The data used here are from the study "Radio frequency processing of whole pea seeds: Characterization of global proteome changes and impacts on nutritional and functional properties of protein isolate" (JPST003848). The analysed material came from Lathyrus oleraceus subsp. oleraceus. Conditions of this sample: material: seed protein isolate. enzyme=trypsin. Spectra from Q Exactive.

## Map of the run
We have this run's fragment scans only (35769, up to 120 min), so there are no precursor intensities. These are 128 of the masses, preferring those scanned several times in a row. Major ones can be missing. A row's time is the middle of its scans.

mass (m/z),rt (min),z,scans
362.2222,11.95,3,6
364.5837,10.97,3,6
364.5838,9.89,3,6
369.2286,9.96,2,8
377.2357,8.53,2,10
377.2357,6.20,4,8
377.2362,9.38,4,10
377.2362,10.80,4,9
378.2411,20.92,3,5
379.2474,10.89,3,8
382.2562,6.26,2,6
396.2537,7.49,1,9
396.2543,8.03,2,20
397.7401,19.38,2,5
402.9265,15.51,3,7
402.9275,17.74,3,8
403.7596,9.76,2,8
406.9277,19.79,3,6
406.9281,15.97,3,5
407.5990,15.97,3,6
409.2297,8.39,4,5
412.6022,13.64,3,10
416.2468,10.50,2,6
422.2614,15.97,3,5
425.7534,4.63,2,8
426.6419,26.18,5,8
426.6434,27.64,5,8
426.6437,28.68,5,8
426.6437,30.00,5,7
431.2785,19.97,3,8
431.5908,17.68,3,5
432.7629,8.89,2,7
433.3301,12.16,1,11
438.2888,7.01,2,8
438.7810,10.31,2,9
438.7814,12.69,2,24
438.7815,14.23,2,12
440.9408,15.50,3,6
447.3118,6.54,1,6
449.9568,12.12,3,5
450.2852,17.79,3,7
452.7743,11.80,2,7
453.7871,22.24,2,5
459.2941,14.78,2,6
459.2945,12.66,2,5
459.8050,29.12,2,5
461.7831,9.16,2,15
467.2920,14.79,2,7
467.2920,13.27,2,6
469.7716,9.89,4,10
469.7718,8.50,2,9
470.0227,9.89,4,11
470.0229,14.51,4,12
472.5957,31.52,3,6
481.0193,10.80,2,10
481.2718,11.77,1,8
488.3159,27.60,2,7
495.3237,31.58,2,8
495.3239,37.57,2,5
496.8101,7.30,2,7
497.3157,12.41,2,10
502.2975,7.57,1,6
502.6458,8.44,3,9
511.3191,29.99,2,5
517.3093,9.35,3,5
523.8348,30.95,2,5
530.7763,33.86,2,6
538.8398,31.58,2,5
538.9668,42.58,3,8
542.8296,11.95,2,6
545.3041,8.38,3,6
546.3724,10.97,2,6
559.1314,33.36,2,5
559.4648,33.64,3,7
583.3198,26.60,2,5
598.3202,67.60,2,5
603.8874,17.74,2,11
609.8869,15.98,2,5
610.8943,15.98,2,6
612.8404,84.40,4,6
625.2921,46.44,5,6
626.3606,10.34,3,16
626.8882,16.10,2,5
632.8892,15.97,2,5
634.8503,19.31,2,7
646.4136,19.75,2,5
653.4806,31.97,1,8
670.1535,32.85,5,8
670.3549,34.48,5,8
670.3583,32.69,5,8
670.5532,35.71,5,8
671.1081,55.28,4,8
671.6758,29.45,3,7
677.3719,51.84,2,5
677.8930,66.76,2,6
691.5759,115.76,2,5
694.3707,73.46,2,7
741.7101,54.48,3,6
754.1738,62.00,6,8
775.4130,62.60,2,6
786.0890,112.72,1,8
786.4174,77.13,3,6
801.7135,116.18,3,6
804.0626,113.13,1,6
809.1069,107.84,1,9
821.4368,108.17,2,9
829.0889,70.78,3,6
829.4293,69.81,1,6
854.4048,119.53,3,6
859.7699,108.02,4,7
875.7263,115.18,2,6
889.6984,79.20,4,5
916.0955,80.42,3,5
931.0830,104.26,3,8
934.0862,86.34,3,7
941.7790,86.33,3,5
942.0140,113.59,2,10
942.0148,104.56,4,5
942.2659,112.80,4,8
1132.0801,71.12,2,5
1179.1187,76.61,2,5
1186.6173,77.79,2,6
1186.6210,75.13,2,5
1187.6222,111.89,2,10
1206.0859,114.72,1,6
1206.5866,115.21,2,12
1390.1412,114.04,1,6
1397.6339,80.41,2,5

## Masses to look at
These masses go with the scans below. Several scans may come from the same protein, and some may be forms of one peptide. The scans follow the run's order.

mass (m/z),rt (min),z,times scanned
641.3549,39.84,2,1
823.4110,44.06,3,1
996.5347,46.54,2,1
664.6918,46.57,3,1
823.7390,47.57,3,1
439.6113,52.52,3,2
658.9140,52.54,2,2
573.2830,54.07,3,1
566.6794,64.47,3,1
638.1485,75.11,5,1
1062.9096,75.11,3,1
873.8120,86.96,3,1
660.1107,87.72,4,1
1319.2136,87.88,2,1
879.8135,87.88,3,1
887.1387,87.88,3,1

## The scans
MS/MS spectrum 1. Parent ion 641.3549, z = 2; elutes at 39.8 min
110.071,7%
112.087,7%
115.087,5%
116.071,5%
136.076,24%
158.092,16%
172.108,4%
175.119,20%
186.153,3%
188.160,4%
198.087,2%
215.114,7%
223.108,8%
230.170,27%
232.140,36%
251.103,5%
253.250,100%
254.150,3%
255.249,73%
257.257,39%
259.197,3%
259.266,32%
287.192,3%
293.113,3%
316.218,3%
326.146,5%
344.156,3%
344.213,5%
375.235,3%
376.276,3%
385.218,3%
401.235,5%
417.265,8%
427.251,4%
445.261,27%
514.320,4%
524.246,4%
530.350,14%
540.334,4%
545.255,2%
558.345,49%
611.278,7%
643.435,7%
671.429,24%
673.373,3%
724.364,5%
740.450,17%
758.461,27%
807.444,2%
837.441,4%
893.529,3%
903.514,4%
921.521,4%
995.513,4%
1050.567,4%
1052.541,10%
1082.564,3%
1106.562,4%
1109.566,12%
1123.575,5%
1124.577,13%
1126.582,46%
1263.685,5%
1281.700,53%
Annotation: immonium R-NH3 at 112.087; immonium Y at 136.076; y1-NH3 at 158.092; y1 at 175.119; y2-NH3 at 215.114; tag ion at 230.170; y2 at 232.140; a1 at 259.197; b1 at 287.192; a2 at 316.218; y3-NH3 at 344.156; b2 at 344.213; a3 at 417.265; b3-H2O at 427.251; b3 at 445.261; y4 at 524.246; a4 at 530.350; b4-H2O at 540.334; b4 at 558.345; y5 at 611.278; a5 at 643.435; b5 at 671.429; y6 at 724.364; b6-H2O at 740.450; b6 at 758.461; y7 at 837.441; a7 at 893.529; b7-H2O at 903.514; b7 at 921.521; y9 at 995.513; b8 at 1050.567; precursor at 1281.700
Proposed sequence: [TMT6plex]-GGTLISYEGR
Chance of being right: 0.99
From: UTP--glucose-1-phosphate uridylyltransferase (KIW84_021447, A0A9D4Y9Y0)

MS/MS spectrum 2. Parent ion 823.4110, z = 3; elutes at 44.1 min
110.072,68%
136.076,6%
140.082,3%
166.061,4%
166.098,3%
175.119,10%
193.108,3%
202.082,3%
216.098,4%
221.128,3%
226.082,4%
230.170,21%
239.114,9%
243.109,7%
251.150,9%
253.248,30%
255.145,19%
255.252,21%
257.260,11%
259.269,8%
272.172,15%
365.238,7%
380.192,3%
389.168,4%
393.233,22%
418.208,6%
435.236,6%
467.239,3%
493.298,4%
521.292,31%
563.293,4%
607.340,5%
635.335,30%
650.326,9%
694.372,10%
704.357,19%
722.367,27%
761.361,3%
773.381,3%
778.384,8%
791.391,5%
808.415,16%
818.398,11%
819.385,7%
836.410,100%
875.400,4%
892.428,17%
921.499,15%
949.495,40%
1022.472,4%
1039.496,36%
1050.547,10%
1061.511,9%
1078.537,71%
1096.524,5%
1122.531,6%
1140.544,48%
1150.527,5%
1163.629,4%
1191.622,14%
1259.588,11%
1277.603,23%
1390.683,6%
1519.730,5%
Annotation: immonium H at 110.072; immonium Y at 136.076; y1 at 175.119; internal-NS at 202.082; internal-QS at 216.098; tag ion at 230.170; internal-HT at 239.114; internal-QN at 243.109; internal-IH at 251.150; y2-NH3 at 255.145; y2 at 272.172; a1 at 365.238; internal-EIH at 380.192; b1 at 393.233; y3-NH3 at 418.208; y3 at 435.236; a2 at 493.298; b2 at 521.292; y4 at 563.293; a3 at 607.340; b3 at 635.335; y5 at 650.326; a4 at 694.372; b4-H2O at 704.357; b4 at 722.367; y6-NH3 at 761.361; y6 at 778.384; a5 at 808.415; b5-H2O at 818.398; b5-NH3 at 819.385; b5 at 836.410; y7-NH3 at 875.400; y7 at 892.428; a6 at 921.499; b6 at 949.495; y8-NH3 at 1022.472; y8 at 1039.496; a7 at 1050.547; b7-NH3 at 1061.511; b7 at 1078.537; y9-H2O at 1122.531; y9 at 1140.544; a8 at 1163.629; b8 at 1191.622; y10-H2O at 1259.588; y10 at 1277.603; y11 at 1390.683; y12 at 1519.730
Proposed sequence: [TMT6plex]-YQNSNIEIHTFNQSQYPR
Chance of being right: 0.99
From: UTP--glucose-1-phosphate uridylyltransferase (KIW84_021447, A0A9D4Y9Y0)

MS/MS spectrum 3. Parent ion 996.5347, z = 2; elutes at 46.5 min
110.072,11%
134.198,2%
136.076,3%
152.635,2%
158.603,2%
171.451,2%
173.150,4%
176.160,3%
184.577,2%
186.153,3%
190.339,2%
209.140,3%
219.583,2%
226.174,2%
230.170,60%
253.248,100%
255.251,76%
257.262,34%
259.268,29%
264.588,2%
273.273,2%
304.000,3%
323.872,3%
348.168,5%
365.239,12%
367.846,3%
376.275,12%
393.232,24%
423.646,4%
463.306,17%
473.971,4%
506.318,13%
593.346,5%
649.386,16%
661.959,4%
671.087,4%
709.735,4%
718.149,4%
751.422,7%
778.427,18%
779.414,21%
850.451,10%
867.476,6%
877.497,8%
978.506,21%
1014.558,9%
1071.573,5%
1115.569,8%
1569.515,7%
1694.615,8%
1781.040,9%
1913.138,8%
Annotation: immonium H at 110.072; immonium Y at 136.076; tag ion at 230.170; a1 at 365.239; y1 at 376.275; b1 at 393.232; y2 at 463.306; b2 at 506.318; b3 at 593.346; y3 at 649.386; a5 at 751.422; y4 at 778.427; b5 at 779.414; b6 at 850.451; y5 at 877.497; b7 at 978.506; y6 at 1014.558; b8 at 1115.569
Proposed sequence: [TMT6plex]-YLSGEAQHVEWSK[TMT6plex]
Chance of being right: 0.99
From: UTP--glucose-1-phosphate uridylyltransferase (KIW84_021447, A0A9D4Y9Y0)

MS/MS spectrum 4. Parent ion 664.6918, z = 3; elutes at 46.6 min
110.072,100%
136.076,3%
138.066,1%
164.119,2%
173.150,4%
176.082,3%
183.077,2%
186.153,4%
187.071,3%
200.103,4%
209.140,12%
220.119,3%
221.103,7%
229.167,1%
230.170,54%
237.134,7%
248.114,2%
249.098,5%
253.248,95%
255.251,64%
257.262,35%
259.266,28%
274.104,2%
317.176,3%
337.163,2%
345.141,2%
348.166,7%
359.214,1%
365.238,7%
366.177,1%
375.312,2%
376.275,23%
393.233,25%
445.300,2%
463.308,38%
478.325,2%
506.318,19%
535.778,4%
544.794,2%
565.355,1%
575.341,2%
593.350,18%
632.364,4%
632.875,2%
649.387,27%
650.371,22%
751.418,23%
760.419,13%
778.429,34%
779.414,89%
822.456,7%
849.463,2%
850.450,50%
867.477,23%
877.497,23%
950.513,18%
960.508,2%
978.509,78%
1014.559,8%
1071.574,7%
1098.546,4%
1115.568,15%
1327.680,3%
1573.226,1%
The same neutral mass as scan 3, in a different charge state and at about the same time. Recurring here: scan 3's b7, b8, y1, y2, y3, y4, y5 and y6.
Annotation: immonium H at 110.072; immonium Y at 136.076; internal-GE at 187.071; internal-AQ at 200.103; internal-HV-CO at 209.140; tag ion at 230.170; internal-HV at 237.134; internal-SGE at 274.104; internal-AQH at 337.163; internal-SGEA at 345.141; internal-HVE-H2O at 348.166; a1 at 365.238; internal-HVE at 366.177; y1 at 376.275; b1 at 393.233; y2-H2O at 445.300; y2 at 463.308; a2 at 478.325; b2 at 506.318; a3 at 565.355; b3-H2O at 575.341; b3 at 593.350; b4-H2O at 632.364; y3 at 649.387; b4 at 650.371; a5 at 751.418; y4-H2O at 760.419; y4 at 778.429; b5 at 779.414; a6 at 822.456; b6 at 850.450; y5 at 877.497; a7 at 950.513; b7 at 978.509; y6 at 1014.559; b8-NH3 at 1098.546; b8 at 1115.568
Proposed sequence: [TMT6plex]-YLSGEAQHVEWSK[TMT6plex]
Chance of being right: 0.99
From: UTP--glucose-1-phosphate uridylyltransferase (KIW84_021447, A0A9D4Y9Y0)

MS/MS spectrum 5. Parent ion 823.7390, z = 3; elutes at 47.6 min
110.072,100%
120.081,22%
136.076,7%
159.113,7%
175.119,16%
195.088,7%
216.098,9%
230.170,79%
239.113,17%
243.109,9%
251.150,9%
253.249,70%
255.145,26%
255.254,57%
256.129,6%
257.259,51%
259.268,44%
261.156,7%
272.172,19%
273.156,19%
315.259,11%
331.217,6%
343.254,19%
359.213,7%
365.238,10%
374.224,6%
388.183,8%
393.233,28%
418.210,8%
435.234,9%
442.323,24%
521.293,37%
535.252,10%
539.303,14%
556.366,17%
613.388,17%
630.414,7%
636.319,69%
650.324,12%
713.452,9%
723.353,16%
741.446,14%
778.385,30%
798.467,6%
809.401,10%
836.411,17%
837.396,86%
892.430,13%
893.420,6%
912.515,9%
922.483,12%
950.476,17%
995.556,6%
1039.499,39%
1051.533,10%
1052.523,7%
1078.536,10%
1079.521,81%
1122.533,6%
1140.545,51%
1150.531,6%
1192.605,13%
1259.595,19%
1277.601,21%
Against scan 2, this peptide measures about 0.98 Da heavier. The peaks in common include that scan's y2, y3, y5, y6, y7, y8, y9 and y10. Shifted by that mass: that scan's b3 to 636.319, b4 to 723.353, b5 to 837.396, b6 to 950.476, b7 to 1079.521.
Annotation: immonium H at 110.072; immonium F at 120.081; immonium Y at 136.076; y1 at 175.119; internal-QS at 216.098; tag ion at 230.170; internal-HT at 239.113; internal-NQ at 243.109; internal-IH at 251.150; y2-NH3 at 255.145; y2 at 272.172; a1 at 365.238; b1 at 393.233; y3-NH3 at 418.210; y3 at 435.234; b2 at 521.293; b3 at 636.319; y5 at 650.324; b4 at 723.353; y6 at 778.385; a5 at 809.401; b5 at 837.396; y7 at 892.430; a6 at 922.483; b6 at 950.476; y8 at 1039.499; a7 at 1051.533; b7 at 1079.521; y9-H2O at 1122.533; y9 at 1140.545; b8 at 1192.605; y10-H2O at 1259.595; y10 at 1277.601
Proposed sequence: [TMT6plex]-YQN[Deamidated]SNIEIHTFNQSQYPR
Chance of being right: 0.99
From: UTP--glucose-1-phosphate uridylyltransferase (KIW84_021447, A0A9D4Y9Y0)

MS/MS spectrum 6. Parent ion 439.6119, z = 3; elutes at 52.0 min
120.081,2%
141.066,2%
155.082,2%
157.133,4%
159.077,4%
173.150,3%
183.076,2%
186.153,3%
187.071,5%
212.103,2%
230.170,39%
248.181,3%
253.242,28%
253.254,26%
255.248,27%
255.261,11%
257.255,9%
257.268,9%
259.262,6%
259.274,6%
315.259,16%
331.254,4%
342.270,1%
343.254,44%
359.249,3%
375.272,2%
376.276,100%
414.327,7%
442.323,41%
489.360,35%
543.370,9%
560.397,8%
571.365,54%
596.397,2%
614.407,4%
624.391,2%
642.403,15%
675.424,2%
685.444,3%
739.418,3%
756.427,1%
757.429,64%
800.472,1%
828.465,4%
Annotation: internal-AD-CO at 159.077; internal-AD at 187.071; tag ion at 230.170; a1 at 315.259; b1 at 343.254; y1-NH3 at 359.249; y1 at 376.276; a2 at 414.327; b2 at 442.323; y2 at 489.360; a3 at 543.370; y3 at 560.397; b3 at 571.365; a4 at 614.407; b4-H2O at 624.391; b4 at 642.403; y4 at 675.424; b5-H2O at 739.418; b5 at 757.429; a6 at 800.472; b6 at 828.465
Proposed sequence: [TMT6plex]-LVEADALK[TMT6plex]
Chance of being right: 0.99
From: UTP--glucose-1-phosphate uridylyltransferase (KIW84_021447, A0A9D4Y9Y0)

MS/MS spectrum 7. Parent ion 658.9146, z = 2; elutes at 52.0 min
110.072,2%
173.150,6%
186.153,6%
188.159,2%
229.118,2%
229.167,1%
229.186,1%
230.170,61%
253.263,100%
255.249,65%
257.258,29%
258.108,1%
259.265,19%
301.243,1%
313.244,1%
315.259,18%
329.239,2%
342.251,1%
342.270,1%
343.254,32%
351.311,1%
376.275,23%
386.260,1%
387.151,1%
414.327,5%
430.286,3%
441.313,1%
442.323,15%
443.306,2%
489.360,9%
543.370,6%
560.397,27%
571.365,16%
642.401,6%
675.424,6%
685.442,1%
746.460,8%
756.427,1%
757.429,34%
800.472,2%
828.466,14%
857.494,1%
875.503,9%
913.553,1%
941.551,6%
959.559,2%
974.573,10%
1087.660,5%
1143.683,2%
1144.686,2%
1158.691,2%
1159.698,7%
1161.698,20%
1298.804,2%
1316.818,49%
The same neutral mass as scan 6, at another charge and at about the same time. The peaks in common include that scan's b3, b4, b5, b6, y1, y2, y3 and y4.
Annotation: tag ion at 230.170; internal-ADA at 258.108; a1 at 315.259; b1 at 343.254; y1 at 376.275; internal-EADA at 387.151; a2 at 414.327; b2 at 442.323; y2 at 489.360; a3 at 543.370; y3 at 560.397; b3 at 571.365; b4 at 642.401; y4 at 675.424; y5 at 746.460; b5 at 757.429; a6 at 800.472; b6 at 828.466; y6-H2O at 857.494; y6 at 875.503; a7 at 913.553; b7 at 941.551; y7 at 974.573; precursor at 1316.818
Proposed sequence: [TMT6plex]-LVEADALK[TMT6plex]
Chance of being right: 0.99
From: UTP--glucose-1-phosphate uridylyltransferase (KIW84_021447, A0A9D4Y9Y0)

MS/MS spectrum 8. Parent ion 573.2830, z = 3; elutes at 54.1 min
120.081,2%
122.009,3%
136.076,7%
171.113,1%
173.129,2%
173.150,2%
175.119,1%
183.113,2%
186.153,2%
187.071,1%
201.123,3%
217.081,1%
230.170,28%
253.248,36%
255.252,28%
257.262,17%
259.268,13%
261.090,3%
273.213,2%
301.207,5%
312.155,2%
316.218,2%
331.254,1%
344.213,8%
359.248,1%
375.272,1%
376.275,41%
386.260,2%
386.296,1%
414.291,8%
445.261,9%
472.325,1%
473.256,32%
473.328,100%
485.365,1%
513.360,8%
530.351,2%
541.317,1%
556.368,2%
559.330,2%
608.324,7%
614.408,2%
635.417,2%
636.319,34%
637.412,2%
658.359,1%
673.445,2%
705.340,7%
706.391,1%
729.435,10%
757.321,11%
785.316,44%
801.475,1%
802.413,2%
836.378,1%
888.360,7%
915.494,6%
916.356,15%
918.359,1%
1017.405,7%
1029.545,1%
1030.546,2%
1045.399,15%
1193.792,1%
Annotation: immonium Y at 136.076; internal-VT-CO at 173.129; internal-VT-H2O at 183.113; internal-VT at 201.123; tag ion at 230.170; internal-ME at 261.090; a1 at 316.218; b1 at 344.213; y1-NH3 at 359.248; y1 at 376.275; a2 at 445.261; b2 at 473.256; y2 at 473.328; y3-H2O at 556.368; a3 at 608.324; b3 at 636.319; y4 at 673.445; a4 at 757.321; b4 at 785.316; a5 at 888.360; b5 at 916.356; a6 at 1017.405; b6 at 1045.399
Proposed sequence: [+229.1629]-NEYC[+45.9877]MEVTPK[+229.1629]
Chance of being right: 0.90
From: UTP--glucose-1-phosphate uridylyltransferase (KIW84_021447, A0A9D4Y9Y0)
Probably mixed in: [TMT6plex]-ALVTDADNLTPK[TMT6plex], 3+, precursor 572.67. Ions: b2 at 414.291; b3 at 513.360; b4 at 614.408; b5 at 729.435; b7 at 915.494; b8 at 1029.545

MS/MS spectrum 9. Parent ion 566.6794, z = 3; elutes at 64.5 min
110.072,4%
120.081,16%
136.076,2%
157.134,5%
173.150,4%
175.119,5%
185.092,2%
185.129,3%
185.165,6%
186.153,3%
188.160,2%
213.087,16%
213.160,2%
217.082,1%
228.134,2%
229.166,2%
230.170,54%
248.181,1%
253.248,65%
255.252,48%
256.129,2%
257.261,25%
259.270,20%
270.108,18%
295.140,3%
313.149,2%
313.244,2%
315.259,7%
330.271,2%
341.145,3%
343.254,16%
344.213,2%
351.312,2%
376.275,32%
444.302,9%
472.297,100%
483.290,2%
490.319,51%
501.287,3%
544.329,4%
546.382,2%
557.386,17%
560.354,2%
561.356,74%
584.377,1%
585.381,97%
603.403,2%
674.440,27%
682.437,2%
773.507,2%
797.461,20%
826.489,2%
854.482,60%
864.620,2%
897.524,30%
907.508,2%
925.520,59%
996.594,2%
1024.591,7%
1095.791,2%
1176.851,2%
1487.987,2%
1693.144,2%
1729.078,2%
Annotation: internal-IA-CO at 157.134; internal-PD-CO at 185.092; internal-IA at 185.129; internal-VI-CO at 185.165; internal-PD at 213.087; internal-VI at 213.160; internal-GAV at 228.134; tag ion at 230.170; internal-PDG at 270.108; a1 at 315.259; internal-PDGA at 341.145; b1 at 343.254; y1 at 376.275; a2 at 444.302; b2 at 472.297; y2 at 490.319; y3-NH3 at 544.329; a3 at 557.386; y3 at 561.356; b3 at 585.381; y4 at 674.440; b4 at 682.437; y5 at 773.507; b5 at 797.461; a6 at 826.489; b6 at 854.482; a7 at 897.524; b7-H2O at 907.508; b7 at 925.520; a8 at 996.594; b8 at 1024.591
Proposed sequence: [TMT6plex]-LEIPDGAVIANK[TMT6plex]
Chance of being right: 0.99
From: UTP--glucose-1-phosphate uridylyltransferase (KIW84_021447, A0A9D4Y9Y0)

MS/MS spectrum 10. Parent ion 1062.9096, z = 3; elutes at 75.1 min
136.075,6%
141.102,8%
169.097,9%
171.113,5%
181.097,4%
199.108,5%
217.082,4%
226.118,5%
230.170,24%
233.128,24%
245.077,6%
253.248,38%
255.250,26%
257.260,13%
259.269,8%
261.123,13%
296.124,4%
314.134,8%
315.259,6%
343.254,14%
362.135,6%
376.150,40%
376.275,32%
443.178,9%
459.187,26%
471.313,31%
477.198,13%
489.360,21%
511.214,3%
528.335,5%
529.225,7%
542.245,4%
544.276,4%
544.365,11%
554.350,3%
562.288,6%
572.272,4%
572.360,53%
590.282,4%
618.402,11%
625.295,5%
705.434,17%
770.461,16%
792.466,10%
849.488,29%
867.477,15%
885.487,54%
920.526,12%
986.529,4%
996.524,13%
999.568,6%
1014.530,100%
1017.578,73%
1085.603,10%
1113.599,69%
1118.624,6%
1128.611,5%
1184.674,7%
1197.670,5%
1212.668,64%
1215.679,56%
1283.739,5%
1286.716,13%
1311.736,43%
Annotation: immonium Y at 136.075; internal-AP-CO at 141.102; internal-AP at 169.097; internal-TP-CO at 171.113; internal-TP-H2O at 181.097; internal-TP at 199.108; internal-TD at 217.082; internal-PAG at 226.118; tag ion at 230.170; internal-PY-CO at 233.128; internal-DE at 245.077; internal-PY at 261.123; internal-PTD-H2O at 296.124; internal-PTD at 314.134; a1 at 315.259; b1 at 343.254; internal-PYD at 376.150; y1 at 376.275; internal-PTDE at 443.178; b2 at 471.313; internal-PYDT at 477.198; y2 at 489.360; internal-PAGSSE at 529.225; internal-PTDEV at 542.245; a3 at 544.365; b3-H2O at 554.350; b3 at 572.360; internal-PYDTL at 590.282; y3 at 618.402; y4 at 705.434; b5 at 770.461; y5 at 792.466; y6 at 849.488; b6-H2O at 867.477; b6 at 885.487; y7 at 920.526; a7 at 986.529; b7-H2O at 996.524; y8-H2O at 999.568; b7 at 1014.530; y8 at 1017.578; a8 at 1085.603; b8 at 1113.599; y9 at 1118.624; a9 at 1184.674; y10-H2O at 1197.670; b9 at 1212.668; y10 at 1215.679; a10 at 1283.739; y11 at 1286.716; b10 at 1311.736
Proposed sequence: [TMT6plex]-IQTPTDEVVVPYDTLAPTPAGSSEIK[TMT6plex]
Chance of being right: 0.99
From: UTP--glucose-1-phosphate uridylyltransferase (KIW84_021447, A0A9D4Y9Y0)

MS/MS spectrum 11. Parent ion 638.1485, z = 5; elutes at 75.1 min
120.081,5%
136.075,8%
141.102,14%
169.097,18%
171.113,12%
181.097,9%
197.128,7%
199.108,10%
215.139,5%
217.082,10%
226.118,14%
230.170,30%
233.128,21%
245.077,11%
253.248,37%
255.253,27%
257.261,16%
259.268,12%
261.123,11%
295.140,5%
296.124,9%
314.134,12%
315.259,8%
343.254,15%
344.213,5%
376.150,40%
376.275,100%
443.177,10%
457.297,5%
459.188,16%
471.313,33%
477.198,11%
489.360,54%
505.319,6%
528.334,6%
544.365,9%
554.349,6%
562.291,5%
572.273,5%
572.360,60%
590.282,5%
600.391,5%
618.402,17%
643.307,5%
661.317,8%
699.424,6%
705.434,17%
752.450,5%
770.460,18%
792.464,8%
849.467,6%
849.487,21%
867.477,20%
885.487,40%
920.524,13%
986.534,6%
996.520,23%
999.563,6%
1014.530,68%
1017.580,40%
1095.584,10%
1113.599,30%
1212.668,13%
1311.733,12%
The same neutral mass as scan 10, in a different charge state and at about the same time. Shared peaks include scan 10's y1, y2, y3, y4, y5, y6, y7 and y8.
Annotation: immonium Y at 136.075; internal-AP-CO at 141.102; internal-AP at 169.097; internal-TP-CO at 171.113; internal-TP-H2O at 181.097; internal-VP at 197.128; internal-TP at 199.108; internal-TL at 215.139; internal-TD at 217.082; internal-PAG at 226.118; tag ion at 230.170; internal-PY-CO at 233.128; internal-DE at 245.077; internal-PY at 261.123; internal-PTD-H2O at 296.124; internal-PTD at 314.134; a1 at 315.259; b1 at 343.254; y4-H2O²⁺ at 344.213; internal-PYD at 376.150; y1 at 376.275; internal-PTDE at 443.177; b2 at 471.313; internal-PYDT at 477.198; y2 at 489.360; a3 at 544.365; b3-H2O at 554.349; b3 at 572.360; internal-PYDTL at 590.282; y3-H2O at 600.391; y3 at 618.402; internal-PYDTLA at 661.317; y4 at 705.434; b5-H2O at 752.450; b5 at 770.460; y5 at 792.464; y6 at 849.487; b6-H2O at 867.477; b6 at 885.487; y7 at 920.524; a7 at 986.534; b7-H2O at 996.520; y8-H2O at 999.563; b7 at 1014.530; y8 at 1017.580; b8-H2O at 1095.584; b8 at 1113.599; b9 at 1212.668; b10 at 1311.733
Proposed sequence: [TMT6plex]-IQTPTDEVVVPYDTLAPTPAGSSEIK[TMT6plex]
Chance of being right: 0.99
From: UTP--glucose-1-phosphate uridylyltransferase (KIW84_021447, A0A9D4Y9Y0)

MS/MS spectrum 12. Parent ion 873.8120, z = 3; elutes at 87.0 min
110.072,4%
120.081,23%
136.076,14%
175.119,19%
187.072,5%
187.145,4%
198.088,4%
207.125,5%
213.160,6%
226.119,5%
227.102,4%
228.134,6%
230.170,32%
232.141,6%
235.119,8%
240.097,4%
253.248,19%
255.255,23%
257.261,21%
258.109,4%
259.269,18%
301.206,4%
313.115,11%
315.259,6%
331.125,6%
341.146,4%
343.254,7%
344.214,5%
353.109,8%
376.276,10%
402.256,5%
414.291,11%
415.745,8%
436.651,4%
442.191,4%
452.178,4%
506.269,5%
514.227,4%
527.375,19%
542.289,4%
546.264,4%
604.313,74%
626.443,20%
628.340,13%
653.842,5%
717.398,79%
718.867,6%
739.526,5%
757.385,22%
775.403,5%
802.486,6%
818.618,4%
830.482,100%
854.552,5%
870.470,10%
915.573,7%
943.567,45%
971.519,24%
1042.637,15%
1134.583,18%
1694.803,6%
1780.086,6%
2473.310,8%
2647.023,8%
Annotation: immonium Y at 136.076; y1 at 175.119; internal-LV at 213.160; internal-VQ at 228.134; tag ion at 230.170; b1 at 301.206; internal-QSD-H2O at 313.115; internal-QSD at 331.125; internal-D[Dehydrated]GSV at 341.146; b2 at 402.256; b4 at 604.313; y6 at 628.340; b5 at 717.398; y7 at 757.385; a6 at 802.486; b6 at 830.482; y8 at 870.470; a7 at 915.573; b7 at 943.567; y9 at 971.519; b8 at 1042.637; y10 at 1134.583
Proposed sequence: [TMT6plex]-ATSDLLLVQSDLYTLED[Dehydrated]GSVIR
Chance of being right: 0.55
Other candidates: [TMT6plex]-ATSDLLLVQSDLYTLEDGS[Dehydrated]VIR, probability 0.30
Too few site-determining ions to place the modification firmly.
From: UTP--glucose-1-phosphate uridylyltransferase (KIW84_021447, A0A9D4Y9Y0)

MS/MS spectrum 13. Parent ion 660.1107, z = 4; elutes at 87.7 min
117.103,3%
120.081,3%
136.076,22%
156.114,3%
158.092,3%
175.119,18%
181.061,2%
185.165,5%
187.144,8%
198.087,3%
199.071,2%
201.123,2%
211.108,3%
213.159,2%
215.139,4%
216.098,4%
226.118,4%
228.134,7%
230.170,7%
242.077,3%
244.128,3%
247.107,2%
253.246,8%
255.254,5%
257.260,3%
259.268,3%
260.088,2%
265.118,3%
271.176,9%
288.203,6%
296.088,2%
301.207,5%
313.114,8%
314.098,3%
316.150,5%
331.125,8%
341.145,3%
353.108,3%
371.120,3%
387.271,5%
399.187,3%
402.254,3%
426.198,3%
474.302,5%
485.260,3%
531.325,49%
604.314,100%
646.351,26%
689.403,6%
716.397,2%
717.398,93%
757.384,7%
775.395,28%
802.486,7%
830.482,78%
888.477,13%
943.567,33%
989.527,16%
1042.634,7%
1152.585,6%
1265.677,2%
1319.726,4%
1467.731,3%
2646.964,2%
Annotation: immonium Y at 136.076; y1-NH3 at 158.092; y1 at 175.119; internal-LV-CO at 185.165; internal-TL-CO at 187.144; internal-QS-H2O at 198.087; internal-LV at 213.159; internal-TL at 215.139; internal-QS at 216.098; internal-GSV-H2O at 226.118; internal-VQ at 228.134; tag ion at 230.170; internal-DGS-H2O at 242.077; internal-GSV at 244.128; internal-YT-H2O at 247.107; internal-DGS at 260.088; internal-YT at 265.118; y2-NH3 at 271.176; y2 at 288.203; b1 at 301.207; internal-QSD-H2O at 313.114; internal-SDL at 316.150; internal-QSD at 331.125; y3 at 387.271; b2 at 402.254; y4 at 474.302; y5 at 531.325; b4 at 604.314; y6 at 646.351; a5 at 689.403; b5 at 717.398; y7-H2O at 757.384; y7 at 775.395; a6 at 802.486; b6 at 830.482; y8 at 888.477; b7 at 943.567; y9 at 989.527; b8 at 1042.634; y10 at 1152.585; y11 at 1265.677; y13 at 1467.731
Proposed sequence: [TMT6plex]-ATSDLLLVQSDLYTLEDGSVIR
Chance of being right: 0.99
From: UTP--glucose-1-phosphate uridylyltransferase (KIW84_021447, A0A9D4Y9Y0)

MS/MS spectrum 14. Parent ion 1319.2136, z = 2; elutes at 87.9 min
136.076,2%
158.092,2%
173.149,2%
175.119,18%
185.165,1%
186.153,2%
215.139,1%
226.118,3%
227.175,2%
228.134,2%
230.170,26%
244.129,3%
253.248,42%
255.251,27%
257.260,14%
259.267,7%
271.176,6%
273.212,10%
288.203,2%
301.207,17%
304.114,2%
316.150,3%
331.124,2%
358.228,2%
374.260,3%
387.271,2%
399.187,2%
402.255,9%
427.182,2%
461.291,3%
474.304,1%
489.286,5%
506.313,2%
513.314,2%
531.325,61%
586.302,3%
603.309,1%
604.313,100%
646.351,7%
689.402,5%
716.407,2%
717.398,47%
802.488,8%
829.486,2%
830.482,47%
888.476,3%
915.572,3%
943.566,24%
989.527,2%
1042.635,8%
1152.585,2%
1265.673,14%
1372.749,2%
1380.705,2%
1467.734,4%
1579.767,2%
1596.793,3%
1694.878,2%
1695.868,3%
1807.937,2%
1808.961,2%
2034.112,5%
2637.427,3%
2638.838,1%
Same neutral mass as scan 13, at another charge and at about the same time. Recurring here: scan 13's y4, y5, y6, y8, y9, y10, y11 and y13.
Annotation: immonium Y at 136.076; y1-NH3 at 158.092; y1 at 175.119; internal-TL at 215.139; internal-GSV-H2O at 226.118; internal-LL at 227.175; internal-VQ at 228.134; tag ion at 230.170; internal-GSV at 244.129; y2-NH3 at 271.176; a1 at 273.212; y2 at 288.203; b1 at 301.207; internal-TSD at 304.114; internal-SDL at 316.150; internal-QSD at 331.124; a2 at 374.260; y3 at 387.271; b2 at 402.255; a3 at 461.291; y4 at 474.304; b3 at 489.286; y5-H2O at 513.314; y5 at 531.325; b4-H2O at 586.302; b4 at 604.313; y6 at 646.351; a5 at 689.402; b5 at 717.398; a6 at 802.488; b6 at 830.482; y8 at 888.476; a7 at 915.572; b7 at 943.566; y9 at 989.527; b8 at 1042.635; y10 at 1152.585; y11 at 1265.673; b11 at 1372.749; y12 at 1380.705; y13 at 1467.734; y16 at 1807.937; y18 at 2034.112; precursor at 2637.427
Proposed sequence: [TMT6plex]-ATSDLLLVQSDLYTLEDGSVIR
Chance of being right: 0.99
From: UTP--glucose-1-phosphate uridylyltransferase (KIW84_021447, A0A9D4Y9Y0)

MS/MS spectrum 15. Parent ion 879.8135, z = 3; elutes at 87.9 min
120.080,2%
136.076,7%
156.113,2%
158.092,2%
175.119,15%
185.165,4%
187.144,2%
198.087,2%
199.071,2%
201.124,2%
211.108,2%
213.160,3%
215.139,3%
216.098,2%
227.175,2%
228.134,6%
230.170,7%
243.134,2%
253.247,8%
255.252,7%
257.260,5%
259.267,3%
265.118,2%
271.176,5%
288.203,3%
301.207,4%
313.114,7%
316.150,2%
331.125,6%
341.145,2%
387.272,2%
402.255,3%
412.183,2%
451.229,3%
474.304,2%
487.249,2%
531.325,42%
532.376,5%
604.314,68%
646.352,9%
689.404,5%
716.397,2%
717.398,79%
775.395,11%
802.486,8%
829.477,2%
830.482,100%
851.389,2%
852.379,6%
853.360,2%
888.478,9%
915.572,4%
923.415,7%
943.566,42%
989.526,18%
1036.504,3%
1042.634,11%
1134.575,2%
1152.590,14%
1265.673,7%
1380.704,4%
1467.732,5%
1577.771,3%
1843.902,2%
The same neutral mass as scan 13, at another charge and at about the same time. Shared peaks include that scan's y5, y6, y7, y8, y9, y10, y11 and y13.
Annotation: immonium Y at 136.076; y1-NH3 at 158.092; y1 at 175.119; internal-LV-CO at 185.165; internal-TL-CO at 187.144; internal-QS-H2O at 198.087; internal-LV at 213.160; internal-TL at 215.139; internal-QS at 216.098; internal-LL at 227.175; internal-VQ at 228.134; tag ion at 230.170; internal-LE at 243.134; internal-YT at 265.118; y2-NH3 at 271.176; y2 at 288.203; b1 at 301.207; internal-QSD-H2O at 313.114; internal-SDL at 316.150; internal-QSD at 331.125; y3 at 387.272; b2 at 402.255; y4 at 474.304; y5 at 531.325; b4 at 604.314; y6 at 646.352; a5 at 689.404; b5 at 717.398; y7 at 775.395; a6 at 802.486; b6 at 830.482; y8 at 888.478; a7 at 915.572; b7 at 943.566; y9 at 989.526; b8 at 1042.634; y10-H2O at 1134.575; y10 at 1152.590; y11 at 1265.673; y12 at 1380.704; y13 at 1467.732; y14-H2O at 1577.771
Proposed sequence: [TMT6plex]-ATSDLLLVQSDLYTLEDGSVIR
Chance of being right: 0.99
From: UTP--glucose-1-phosphate uridylyltransferase (KIW84_021447, A0A9D4Y9Y0)

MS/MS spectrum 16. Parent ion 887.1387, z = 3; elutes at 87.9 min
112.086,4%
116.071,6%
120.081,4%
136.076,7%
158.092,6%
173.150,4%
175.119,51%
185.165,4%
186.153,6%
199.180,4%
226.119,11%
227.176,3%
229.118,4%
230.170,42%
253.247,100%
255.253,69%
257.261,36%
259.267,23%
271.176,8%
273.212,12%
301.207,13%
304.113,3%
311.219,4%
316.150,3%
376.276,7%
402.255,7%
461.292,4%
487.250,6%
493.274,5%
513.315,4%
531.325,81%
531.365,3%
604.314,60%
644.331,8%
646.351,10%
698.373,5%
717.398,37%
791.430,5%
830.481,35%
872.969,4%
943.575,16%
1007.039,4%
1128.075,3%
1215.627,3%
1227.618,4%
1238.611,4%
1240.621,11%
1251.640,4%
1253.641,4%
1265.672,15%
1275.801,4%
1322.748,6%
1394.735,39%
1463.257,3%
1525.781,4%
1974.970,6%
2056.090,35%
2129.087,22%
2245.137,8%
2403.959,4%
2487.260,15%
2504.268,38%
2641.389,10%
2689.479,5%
Annotation: immonium R-NH3 at 112.086; immonium Y at 136.076; y1-NH3 at 158.092; y1 at 175.119; internal-LL-CO at 199.180; internal-LL at 227.176; internal-DL at 229.118; tag ion at 230.170; y2-NH3 at 271.176; a1 at 273.212; b1 at 301.207; internal-TSD at 304.113; internal-SDL at 316.150; b2 at 402.255; a3 at 461.292; y5-H2O at 513.315; y5 at 531.325; b4 at 604.314; y6 at 646.351; b5 at 717.398; b6 at 830.481; b7 at 943.575; y11 at 1265.672; b11 at 1394.735; y18 at 2056.090; b17 at 2129.087
Proposed sequence: [TMT6plex]-ATSDLLLVQSDLYTLEDGSVIR + a sodium ion in place of a proton (+21.982 Da) (site open)
Chance of being right: 0.40
From: UTP--glucose-1-phosphate uridylyltransferase (KIW84_021447, A0A9D4Y9Y0), if the peptide is right

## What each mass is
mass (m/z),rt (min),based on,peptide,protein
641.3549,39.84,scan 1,[TMT6plex]-GGTLISYEGR,UTP--glucose-1-phosphate uridylyltransferase (A0A9D4Y9Y0)
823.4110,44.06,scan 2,[TMT6plex]-YQNSNIEIHTFNQSQYPR,UTP--glucose-1-phosphate uridylyltransferase (A0A9D4Y9Y0)
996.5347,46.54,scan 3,[TMT6plex]-YLSGEAQHVEWSK[TMT6plex],UTP--glucose-1-phosphate uridylyltransferase (A0A9D4Y9Y0)
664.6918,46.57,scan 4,[TMT6plex]-YLSGEAQHVEWSK[TMT6plex],UTP--glucose-1-phosphate uridylyltransferase (A0A9D4Y9Y0)
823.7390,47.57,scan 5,[TMT6plex]-YQN[Deamidated]SNIEIHTFNQSQYPR,UTP--glucose-1-phosphate uridylyltransferase (A0A9D4Y9Y0)
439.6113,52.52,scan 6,[TMT6plex]-LVEADALK[TMT6plex],UTP--glucose-1-phosphate uridylyltransferase (A0A9D4Y9Y0)
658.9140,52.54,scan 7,[TMT6plex]-LVEADALK[TMT6plex],UTP--glucose-1-phosphate uridylyltransferase (A0A9D4Y9Y0)
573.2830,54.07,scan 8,[+229.1629]-NEYC[+45.9877]MEVTPK[+229.1629],UTP--glucose-1-phosphate uridylyltransferase (A0A9D4Y9Y0)
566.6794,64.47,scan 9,[TMT6plex]-LEIPDGAVIANK[TMT6plex],UTP--glucose-1-phosphate uridylyltransferase (A0A9D4Y9Y0)
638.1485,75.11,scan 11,[TMT6plex]-IQTPTDEVVVPYDTLAPTPAGSSEIK[TMT6plex],UTP--glucose-1-phosphate uridylyltransferase (A0A9D4Y9Y0)
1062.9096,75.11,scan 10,[TMT6plex]-IQTPTDEVVVPYDTLAPTPAGSSEIK[TMT6plex],UTP--glucose-1-phosphate uridylyltransferase (A0A9D4Y9Y0)
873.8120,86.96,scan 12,[TMT6plex]-ATSDLLLVQSDLYTLED[Dehydrated]GSVIR (site uncertain),UTP--glucose-1-phosphate uridylyltransferase (A0A9D4Y9Y0)
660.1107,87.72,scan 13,[TMT6plex]-ATSDLLLVQSDLYTLEDGSVIR,UTP--glucose-1-phosphate uridylyltransferase (A0A9D4Y9Y0)
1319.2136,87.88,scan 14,[TMT6plex]-ATSDLLLVQSDLYTLEDGSVIR,UTP--glucose-1-phosphate uridylyltransferase (A0A9D4Y9Y0)
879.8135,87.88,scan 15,[TMT6plex]-ATSDLLLVQSDLYTLEDGSVIR,UTP--glucose-1-phosphate uridylyltransferase (A0A9D4Y9Y0)
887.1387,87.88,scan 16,"[TMT6plex]-ATSDLLLVQSDLYTLEDGSVIR, carrying a sodium ion in place of a proton (+21.982 Da) at an undetermined site (only a guess)","UTP--glucose-1-phosphate uridylyltransferase (A0A9D4Y9Y0), if the peptide is right"

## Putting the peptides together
- Scans 1, 2, 3, 4, 5, 6, 7, 8, 9, 10, 11, 12, 13, 14 and 15: 8 peptides of UTP--glucose-1-phosphate uridylyltransferase (KIW84_021447, A0A9D4Y9Y0). These scans cover residues 38-76, 152-169, 243-252, 259-268, 309-316, 363-384 and 452-463 of its 471 residues. Scan 16 may belong here too.